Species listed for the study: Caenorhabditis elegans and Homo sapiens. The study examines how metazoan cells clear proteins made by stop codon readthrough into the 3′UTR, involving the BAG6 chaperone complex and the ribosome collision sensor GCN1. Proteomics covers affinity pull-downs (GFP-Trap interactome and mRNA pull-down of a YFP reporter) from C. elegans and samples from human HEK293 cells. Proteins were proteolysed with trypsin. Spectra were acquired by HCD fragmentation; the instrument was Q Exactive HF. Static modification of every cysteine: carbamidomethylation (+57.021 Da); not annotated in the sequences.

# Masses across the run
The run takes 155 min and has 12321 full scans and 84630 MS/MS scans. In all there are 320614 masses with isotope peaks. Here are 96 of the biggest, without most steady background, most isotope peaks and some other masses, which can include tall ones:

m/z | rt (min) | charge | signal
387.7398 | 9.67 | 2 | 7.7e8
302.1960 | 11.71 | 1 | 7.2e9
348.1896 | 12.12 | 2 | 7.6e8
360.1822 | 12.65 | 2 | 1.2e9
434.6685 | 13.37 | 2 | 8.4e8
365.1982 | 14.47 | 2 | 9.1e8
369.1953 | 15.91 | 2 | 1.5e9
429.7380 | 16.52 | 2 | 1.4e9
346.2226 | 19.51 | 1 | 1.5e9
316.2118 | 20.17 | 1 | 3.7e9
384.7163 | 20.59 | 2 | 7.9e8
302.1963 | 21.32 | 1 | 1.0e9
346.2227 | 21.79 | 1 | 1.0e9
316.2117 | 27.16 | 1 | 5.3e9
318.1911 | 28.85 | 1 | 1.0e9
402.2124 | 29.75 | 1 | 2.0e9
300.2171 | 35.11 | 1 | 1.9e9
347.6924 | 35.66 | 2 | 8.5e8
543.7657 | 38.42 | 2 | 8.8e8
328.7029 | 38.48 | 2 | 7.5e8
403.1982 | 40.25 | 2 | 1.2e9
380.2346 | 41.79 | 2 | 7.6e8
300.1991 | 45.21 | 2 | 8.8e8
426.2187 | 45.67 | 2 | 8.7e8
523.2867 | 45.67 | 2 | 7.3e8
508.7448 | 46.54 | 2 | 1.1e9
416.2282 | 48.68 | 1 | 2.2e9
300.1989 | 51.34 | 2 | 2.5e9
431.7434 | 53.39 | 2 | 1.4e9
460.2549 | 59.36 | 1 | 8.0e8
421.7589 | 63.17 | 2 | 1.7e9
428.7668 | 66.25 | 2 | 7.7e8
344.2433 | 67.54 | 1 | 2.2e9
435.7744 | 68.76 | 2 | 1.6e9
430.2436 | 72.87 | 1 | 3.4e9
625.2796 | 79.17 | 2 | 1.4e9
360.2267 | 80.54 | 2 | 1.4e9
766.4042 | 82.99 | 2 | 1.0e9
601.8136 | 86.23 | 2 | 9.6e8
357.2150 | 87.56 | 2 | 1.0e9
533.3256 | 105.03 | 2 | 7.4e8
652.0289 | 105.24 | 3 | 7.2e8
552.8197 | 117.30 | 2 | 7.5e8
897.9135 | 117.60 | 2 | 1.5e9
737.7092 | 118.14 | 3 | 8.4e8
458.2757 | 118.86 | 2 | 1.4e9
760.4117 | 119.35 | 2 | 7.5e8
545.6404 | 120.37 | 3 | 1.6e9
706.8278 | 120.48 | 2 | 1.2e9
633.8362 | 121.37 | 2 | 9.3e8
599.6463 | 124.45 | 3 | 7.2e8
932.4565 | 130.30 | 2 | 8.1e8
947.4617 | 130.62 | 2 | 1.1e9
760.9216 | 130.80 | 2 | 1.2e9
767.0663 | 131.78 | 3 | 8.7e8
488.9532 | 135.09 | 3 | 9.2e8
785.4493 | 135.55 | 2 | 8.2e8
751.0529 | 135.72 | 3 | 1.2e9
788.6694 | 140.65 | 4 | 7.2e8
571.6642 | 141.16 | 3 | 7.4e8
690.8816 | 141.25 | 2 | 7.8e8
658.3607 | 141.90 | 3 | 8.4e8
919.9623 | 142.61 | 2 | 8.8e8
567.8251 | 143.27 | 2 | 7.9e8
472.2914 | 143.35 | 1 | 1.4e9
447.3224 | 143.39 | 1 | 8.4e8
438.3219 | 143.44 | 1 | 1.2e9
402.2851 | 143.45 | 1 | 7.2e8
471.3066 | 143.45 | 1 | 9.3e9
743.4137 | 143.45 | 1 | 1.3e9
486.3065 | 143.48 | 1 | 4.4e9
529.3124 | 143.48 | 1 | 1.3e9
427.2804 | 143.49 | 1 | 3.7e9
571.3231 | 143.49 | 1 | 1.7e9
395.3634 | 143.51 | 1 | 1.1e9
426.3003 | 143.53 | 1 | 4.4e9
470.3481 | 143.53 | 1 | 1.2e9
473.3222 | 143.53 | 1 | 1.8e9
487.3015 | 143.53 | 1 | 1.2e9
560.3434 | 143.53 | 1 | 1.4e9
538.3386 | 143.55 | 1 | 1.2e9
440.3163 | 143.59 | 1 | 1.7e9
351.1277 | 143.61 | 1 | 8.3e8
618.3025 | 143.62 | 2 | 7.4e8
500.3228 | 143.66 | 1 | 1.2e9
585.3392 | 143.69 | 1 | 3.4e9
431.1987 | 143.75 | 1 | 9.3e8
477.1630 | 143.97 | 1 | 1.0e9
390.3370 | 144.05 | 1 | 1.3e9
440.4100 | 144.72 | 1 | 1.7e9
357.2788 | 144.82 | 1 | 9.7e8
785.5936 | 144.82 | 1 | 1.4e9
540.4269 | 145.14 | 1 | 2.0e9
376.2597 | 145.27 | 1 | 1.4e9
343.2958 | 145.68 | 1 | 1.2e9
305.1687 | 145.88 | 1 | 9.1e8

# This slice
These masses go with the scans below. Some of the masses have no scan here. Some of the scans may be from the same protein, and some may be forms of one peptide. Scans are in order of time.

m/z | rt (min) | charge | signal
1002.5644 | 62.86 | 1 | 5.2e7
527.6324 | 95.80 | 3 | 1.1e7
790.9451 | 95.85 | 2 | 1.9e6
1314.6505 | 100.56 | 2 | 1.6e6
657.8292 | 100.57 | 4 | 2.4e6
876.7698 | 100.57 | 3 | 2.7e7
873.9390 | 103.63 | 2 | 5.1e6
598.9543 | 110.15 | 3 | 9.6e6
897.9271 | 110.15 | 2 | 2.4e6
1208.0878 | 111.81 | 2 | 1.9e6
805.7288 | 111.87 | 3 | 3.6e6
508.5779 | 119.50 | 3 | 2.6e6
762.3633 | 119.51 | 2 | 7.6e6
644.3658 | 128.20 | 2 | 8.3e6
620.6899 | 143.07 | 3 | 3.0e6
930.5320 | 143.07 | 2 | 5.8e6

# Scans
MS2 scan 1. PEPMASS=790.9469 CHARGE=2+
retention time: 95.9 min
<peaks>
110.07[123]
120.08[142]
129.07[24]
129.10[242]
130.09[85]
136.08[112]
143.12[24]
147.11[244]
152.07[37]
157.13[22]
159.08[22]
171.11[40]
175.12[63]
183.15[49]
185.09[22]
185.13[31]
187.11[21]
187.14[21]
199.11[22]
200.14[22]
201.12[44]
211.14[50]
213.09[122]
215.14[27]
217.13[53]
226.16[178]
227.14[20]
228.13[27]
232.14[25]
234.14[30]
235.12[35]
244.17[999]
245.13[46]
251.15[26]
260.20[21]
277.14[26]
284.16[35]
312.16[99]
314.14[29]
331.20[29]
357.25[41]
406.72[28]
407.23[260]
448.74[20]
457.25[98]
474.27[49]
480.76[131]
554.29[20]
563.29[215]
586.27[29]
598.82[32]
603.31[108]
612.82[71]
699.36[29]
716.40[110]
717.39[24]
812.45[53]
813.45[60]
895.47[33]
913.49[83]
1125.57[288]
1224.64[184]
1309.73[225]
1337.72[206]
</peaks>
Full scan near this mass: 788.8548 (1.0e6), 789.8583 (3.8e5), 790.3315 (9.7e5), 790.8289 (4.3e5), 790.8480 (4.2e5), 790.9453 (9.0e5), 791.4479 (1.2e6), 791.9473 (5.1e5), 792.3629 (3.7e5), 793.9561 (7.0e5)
First choice: HRYEILTPDVIPK
Reliability: 99%
Peak labels:
147.11: y1
244.17: y2
357.25: y3
586.27: b4
699.36: b5
812.45: b6
406.72: b6²⁺
913.49: b7
457.25: b7²⁺
1125.57: b9
563.29: b9²⁺
1224.64: b10
612.82: b10²⁺
1337.72: b11
129.10: y1-H2O
130.09: y1-NH3
226.16: y2-H2O
227.14: y2-NH3
277.14: b2-NH3
895.47: b7-H2O
448.74: b7-NH3²⁺
554.29: b9-H2O²⁺
1309.73: a11
171.11: internal TP-CO
183.15: internal IP-CO
185.09: internal PD-CO
187.14: internal LT-CO
199.11: internal TP
211.14: internal IP
213.09: internal PD
215.14: internal LT
312.16: internal PDV
314.14: internal TPD
110.07: imm. H
136.08: imm. Y

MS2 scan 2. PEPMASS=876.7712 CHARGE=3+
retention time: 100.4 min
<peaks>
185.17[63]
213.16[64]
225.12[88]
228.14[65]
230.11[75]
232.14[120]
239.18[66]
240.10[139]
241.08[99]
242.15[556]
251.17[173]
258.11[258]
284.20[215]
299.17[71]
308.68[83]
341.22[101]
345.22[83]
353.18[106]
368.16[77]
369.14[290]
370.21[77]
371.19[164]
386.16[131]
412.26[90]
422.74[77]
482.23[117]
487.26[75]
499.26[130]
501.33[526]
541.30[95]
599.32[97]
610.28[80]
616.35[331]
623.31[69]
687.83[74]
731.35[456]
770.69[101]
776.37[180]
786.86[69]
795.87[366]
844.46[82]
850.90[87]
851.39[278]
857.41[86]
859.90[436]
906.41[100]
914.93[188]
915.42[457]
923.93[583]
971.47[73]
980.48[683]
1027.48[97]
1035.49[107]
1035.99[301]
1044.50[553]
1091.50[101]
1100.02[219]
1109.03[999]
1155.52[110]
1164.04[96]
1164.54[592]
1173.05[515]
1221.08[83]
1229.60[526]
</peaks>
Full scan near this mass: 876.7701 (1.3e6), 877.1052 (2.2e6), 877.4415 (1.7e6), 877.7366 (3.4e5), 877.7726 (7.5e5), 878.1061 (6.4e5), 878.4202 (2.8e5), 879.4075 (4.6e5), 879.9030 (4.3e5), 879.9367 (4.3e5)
First choice: AVIQEQLQQESENSAELDDIRGR
Reliability: 99%
Peak labels:
232.14: y2
501.33: y4
251.17: y4²⁺
616.35: y5
308.68: y5²⁺
844.46: y7
422.74: y7²⁺
487.26: y8²⁺
623.31: y11²⁺
687.83: y12²⁺
731.35: y13²⁺
795.87: y14²⁺
859.90: y15²⁺
923.93: y16²⁺
980.48: y17²⁺
1044.50: y18²⁺
1109.03: y19²⁺
1173.05: y20²⁺
1229.60: y21²⁺
284.20: b3
412.26: b4
541.30: b5
599.32: y5-NH3
786.86: y14-H2O²⁺
850.90: y15-H2O²⁺
851.39: y15-NH3²⁺
914.93: y16-H2O²⁺
915.42: y16-NH3²⁺
971.47: y17-H2O²⁺
1035.99: y18-NH3²⁺
1100.02: y19-H2O²⁺
1164.04: y20-H2O²⁺
1164.54: y20-NH3²⁺
1221.08: y21-NH3²⁺
185.17: internal VI-CO
213.16: internal VI
230.11: internal QE-CO
240.10: internal QE-H2O
242.15: internal IQ
258.11: internal QE
341.22: internal VIQ
353.18: internal IQE-H2O
370.21: internal QLQ
371.19: internal IQE
499.26: internal IQEQ

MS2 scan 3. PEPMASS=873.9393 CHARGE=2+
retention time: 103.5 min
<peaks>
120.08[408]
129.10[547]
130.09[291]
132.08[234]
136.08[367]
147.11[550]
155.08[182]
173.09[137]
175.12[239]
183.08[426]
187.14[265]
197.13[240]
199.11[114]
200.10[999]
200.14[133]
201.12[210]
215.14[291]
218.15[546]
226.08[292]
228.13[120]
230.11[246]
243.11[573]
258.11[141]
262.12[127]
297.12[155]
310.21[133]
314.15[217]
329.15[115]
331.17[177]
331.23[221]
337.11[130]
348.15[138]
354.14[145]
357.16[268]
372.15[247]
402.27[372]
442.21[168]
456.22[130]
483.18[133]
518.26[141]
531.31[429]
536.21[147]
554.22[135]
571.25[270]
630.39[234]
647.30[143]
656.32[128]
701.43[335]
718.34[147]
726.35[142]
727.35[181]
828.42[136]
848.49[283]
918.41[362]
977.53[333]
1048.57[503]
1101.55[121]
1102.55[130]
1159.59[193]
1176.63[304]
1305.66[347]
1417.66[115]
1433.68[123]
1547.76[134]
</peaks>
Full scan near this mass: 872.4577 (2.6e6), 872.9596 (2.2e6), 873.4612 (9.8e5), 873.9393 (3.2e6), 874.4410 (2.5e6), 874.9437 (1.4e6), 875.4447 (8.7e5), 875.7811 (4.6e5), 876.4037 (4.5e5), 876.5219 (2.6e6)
First choice: AQNQEQAEFAVEAIAK
Reliability: 99%
Peak labels:
147.11: y1
218.15: y2
331.23: y3
402.27: y4
531.31: y5
630.39: y6
701.43: y7
848.49: y8
977.53: y9
1048.57: y10
1176.63: y11
1305.66: y12
1547.76: y14
200.10: b2
314.15: b3
442.21: b4
571.25: b5
129.10: y1-H2O
130.09: y1-NH3
200.14: y2-H2O
201.12: y2-NH3
1159.59: y11-NH3
183.08: b2-NH3
297.12: b3-NH3
554.22: b5-NH3
230.11: internal QE-CO
243.11: internal QN
258.11: internal QE
329.15: internal EQA
348.15: internal AEF
354.14: internal NQE-H2O
372.15: internal NQE
120.08: imm. F

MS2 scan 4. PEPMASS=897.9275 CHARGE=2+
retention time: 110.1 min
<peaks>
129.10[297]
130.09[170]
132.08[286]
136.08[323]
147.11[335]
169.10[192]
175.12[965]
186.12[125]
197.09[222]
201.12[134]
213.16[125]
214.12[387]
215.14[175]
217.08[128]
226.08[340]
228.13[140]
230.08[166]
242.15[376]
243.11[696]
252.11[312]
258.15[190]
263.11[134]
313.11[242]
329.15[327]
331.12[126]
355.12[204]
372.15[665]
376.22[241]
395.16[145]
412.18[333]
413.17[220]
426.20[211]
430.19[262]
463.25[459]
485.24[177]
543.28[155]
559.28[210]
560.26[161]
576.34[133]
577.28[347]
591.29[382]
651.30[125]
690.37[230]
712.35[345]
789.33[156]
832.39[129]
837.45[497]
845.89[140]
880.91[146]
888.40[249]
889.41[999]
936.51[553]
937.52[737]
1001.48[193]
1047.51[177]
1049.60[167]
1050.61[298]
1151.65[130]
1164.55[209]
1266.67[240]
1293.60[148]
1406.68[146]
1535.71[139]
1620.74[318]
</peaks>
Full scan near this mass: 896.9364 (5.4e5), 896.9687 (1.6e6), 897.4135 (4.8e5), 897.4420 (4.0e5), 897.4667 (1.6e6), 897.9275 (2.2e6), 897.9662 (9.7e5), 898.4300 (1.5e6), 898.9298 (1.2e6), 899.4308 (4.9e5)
First choice: NQELEYIVNDMRDR
Reliability: 90%
Peak labels:
175.12: y1
577.28: y4
591.29: y9²⁺
712.35: y11²⁺
243.11: b2
372.15: b3
485.24: b4
1620.74: b13
559.28: y4-H2O
560.26: y4-NH3
789.33: y6-NH3
888.40: y7-NH3
1001.48: y8-NH3
1164.55: y9-NH3
1293.60: y10-NH3
1406.68: y11-NH3
1535.71: y12-NH3
832.39: y13-NH3²⁺
226.08: b2-NH3
355.12: b3-NH3
889.41: precursor-NH3²⁺
186.12: internal VN-CO
213.16: internal IV
214.12: internal VN
230.08: internal ND
329.15: internal VND
376.22: internal YIV
136.08: imm. Y

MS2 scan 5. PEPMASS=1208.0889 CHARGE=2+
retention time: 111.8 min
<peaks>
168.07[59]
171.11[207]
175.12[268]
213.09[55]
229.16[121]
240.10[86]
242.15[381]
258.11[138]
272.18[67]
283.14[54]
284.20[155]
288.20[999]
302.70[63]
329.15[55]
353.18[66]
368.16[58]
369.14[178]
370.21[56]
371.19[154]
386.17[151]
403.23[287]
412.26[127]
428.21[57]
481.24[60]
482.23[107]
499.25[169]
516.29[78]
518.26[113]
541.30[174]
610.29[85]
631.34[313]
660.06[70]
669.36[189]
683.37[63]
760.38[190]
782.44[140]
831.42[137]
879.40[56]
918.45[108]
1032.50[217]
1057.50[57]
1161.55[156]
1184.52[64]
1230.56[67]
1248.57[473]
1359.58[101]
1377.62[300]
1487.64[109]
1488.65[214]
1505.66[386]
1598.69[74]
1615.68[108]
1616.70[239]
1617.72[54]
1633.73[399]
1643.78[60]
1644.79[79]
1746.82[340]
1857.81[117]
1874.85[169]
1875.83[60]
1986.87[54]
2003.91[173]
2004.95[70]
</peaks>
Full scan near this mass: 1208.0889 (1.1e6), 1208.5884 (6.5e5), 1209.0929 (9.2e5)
Compared with scan 2, the neutral mass is about 213.13 Da lighter. The peaks in common include scan 2's b3, b4 and b5. Moved by the same mass: that scan's y4 to 288.20 (y2 here), y5 to 403.23 (y3 here), y7 to 631.34 (y5 here).
First choice: AVIQEQLQQESENSAELDDIR
Reliability: 99%
Peak labels:
175.12: y1
288.20: y2
403.23: y3
518.26: y4
631.34: y5
760.38: y6
831.42: y7
918.45: y8
1032.50: y9
1161.55: y10
1248.57: y11
1377.62: y12
1505.66: y13
1633.73: y14
1746.82: y15
1874.85: y16
2003.91: y17
171.11: b2
284.20: b3
412.26: b4
541.30: b5
669.36: b6
782.44: b7
1230.56: y11-H2O
1359.58: y12-H2O
1488.65: y13-NH3
1616.70: y14-NH3
1986.87: y17-NH3
1057.50: y18-H2O²⁺
240.10: internal QE-H2O
242.15: internal IQ
258.11: internal QE
353.18: internal IQE-H2O
368.16: internal QEQ-H2O
370.21: internal QLQ
371.19: internal IQE
386.17: internal QEQ
499.25: internal IQEQ

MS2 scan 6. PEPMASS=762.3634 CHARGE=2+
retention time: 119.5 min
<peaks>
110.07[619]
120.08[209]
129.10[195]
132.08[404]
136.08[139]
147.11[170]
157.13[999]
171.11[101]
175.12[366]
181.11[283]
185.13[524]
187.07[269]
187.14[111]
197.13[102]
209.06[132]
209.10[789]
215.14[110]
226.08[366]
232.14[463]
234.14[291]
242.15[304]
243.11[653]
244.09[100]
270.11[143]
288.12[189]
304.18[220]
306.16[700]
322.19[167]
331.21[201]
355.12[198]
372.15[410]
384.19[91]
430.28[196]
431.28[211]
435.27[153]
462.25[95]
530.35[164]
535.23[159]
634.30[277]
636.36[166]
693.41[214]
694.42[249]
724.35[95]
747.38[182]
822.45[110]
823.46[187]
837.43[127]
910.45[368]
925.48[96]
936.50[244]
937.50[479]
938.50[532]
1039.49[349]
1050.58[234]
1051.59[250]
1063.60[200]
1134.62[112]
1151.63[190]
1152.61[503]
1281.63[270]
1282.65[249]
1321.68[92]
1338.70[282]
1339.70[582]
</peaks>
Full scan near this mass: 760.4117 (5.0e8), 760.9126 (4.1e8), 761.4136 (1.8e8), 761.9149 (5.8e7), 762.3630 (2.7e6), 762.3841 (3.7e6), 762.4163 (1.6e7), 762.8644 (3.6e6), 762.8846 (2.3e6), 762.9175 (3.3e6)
Against scan 4, this peptide measures about 271.13 Da lighter. Recurring here: scan 4's b2, b3 and y1. Shifted by that mass: scan 4's y4 to 306.16 (y2 here).
First choice: NQELEYIVNDMR
Reliability: 99%
Peak labels:
175.12: y1
306.16: y2
535.23: y4
634.30: y5
747.38: y6
910.45: y7
1039.49: y8
1281.63: y10
243.11: b2
372.15: b3
226.08: b2-NH3
355.12: b3-NH3
136.08: imm. Y

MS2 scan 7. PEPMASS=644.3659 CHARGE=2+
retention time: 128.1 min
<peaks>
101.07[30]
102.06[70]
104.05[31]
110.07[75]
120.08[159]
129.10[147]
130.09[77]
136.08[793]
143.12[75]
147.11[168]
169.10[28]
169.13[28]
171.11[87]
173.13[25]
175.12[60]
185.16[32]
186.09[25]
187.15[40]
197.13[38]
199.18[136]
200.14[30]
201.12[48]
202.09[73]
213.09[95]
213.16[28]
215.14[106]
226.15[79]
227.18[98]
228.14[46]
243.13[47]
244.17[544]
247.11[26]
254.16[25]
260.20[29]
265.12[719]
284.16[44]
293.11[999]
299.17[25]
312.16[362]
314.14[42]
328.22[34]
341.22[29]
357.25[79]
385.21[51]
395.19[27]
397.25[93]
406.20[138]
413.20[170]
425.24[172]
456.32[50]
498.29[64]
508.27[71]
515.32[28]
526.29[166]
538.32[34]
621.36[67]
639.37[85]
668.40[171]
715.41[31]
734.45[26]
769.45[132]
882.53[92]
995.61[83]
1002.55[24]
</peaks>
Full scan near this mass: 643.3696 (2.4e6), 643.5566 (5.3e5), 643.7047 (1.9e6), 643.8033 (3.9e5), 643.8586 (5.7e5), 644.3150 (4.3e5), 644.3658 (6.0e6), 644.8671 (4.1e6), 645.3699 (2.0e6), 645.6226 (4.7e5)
Relative to scan 1, the neutral mass is about 293.16 Da lighter. Shared peaks include scan 1's y1, y2 and y3. Moved by the same mass: that scan's b4 to 293.11 (b2 here), b5 to 406.20 (b3 here).
First choice: YEILTPDVIPK
Reliability: 99%
Peak labels:
147.11: y1
244.17: y2
357.25: y3
456.32: y4
668.40: y6
769.45: y7
882.53: y8
995.61: y9
293.11: b2
406.20: b3
129.10: y1-H2O
130.09: y1-NH3
226.15: y2-H2O
265.12: a2
185.16: internal VI-CO
187.15: internal LT-CO
197.13: internal LT-H2O
199.18: internal IL-CO
213.09: internal PD
213.16: internal VI
215.14: internal LT
227.18: internal IL
243.13: internal EI
312.16: internal PDV
314.14: internal TPD
328.22: internal ILT
413.20: internal TPDV
425.24: internal PDVI
102.06: imm. E
136.08: imm. Y

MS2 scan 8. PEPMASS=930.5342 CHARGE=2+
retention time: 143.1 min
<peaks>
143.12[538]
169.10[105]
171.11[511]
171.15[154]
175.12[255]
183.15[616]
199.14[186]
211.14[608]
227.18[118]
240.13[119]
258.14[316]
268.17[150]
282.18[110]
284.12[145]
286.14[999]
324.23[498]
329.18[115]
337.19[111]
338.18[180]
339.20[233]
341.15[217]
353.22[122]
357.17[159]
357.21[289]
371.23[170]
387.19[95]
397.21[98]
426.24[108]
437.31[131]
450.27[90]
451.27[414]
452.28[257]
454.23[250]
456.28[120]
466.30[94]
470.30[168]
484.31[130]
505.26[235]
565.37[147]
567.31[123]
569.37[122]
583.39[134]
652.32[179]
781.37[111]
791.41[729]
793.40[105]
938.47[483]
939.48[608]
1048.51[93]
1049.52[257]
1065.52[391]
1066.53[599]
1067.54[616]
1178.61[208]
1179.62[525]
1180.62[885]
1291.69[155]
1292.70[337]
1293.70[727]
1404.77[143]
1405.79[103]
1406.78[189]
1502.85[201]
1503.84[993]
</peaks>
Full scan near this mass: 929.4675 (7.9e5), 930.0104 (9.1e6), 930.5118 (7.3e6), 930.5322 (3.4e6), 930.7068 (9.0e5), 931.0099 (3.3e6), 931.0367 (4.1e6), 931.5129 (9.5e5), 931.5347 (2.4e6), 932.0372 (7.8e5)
First choice: VVSAVLLLGNLEFTQEK
Reliability: 99%
Peak labels:
505.26: y4
781.37: y6
1065.52: y9
1178.61: y10
1291.69: y11
1404.77: y12
1503.84: y13
199.14: b2
357.21: b4
456.28: b5
569.37: b6
258.14: y2-H2O
387.19: y3-NH3
268.17: b3-H2O
339.20: b4-H2O
171.15: a2
357.17: internal NLE
371.23: internal SAVL

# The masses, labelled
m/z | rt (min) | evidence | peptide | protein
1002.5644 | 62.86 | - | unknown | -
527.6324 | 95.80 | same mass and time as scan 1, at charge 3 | HRYEILTPDVIPK | nmy-1
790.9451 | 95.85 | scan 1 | HRYEILTPDVIPK | nmy-1
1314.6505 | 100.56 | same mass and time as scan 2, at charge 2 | AVIQEQLQQESENSAELDDIRGR | nmy-1
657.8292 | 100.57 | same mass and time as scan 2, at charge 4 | AVIQEQLQQESENSAELDDIRGR | nmy-1
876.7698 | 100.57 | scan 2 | AVIQEQLQQESENSAELDDIRGR | nmy-1
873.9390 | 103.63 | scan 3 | AQNQEQAEFAVEAIAK | nmy-1
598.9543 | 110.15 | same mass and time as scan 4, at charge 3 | NQELEYIVNDMRDR | nmy-1
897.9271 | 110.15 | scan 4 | NQELEYIVNDMRDR | nmy-1
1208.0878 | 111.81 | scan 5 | AVIQEQLQQESENSAELDDIR | nmy-1
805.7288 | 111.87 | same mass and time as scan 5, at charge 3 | AVIQEQLQQESENSAELDDIR | nmy-1
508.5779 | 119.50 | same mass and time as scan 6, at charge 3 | NQELEYIVNDMR | nmy-1
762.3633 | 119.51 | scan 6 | NQELEYIVNDMR | nmy-1
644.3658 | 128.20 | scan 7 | YEILTPDVIPK | nmy-1
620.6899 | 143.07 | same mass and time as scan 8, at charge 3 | VVSAVLLLGNLEFTQEK | nmy-1
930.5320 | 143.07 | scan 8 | VVSAVLLLGNLEFTQEK | nmy-1

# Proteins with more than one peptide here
- Scans 1, 2, 3, 4, 5, 6, 7 and 8: 8 peptides of Myosin-11 (nmy-1, Q20641). These scans cover residues 356-372, 418-433, 725-737, 889-911 and 916-929 of its 1963 residues.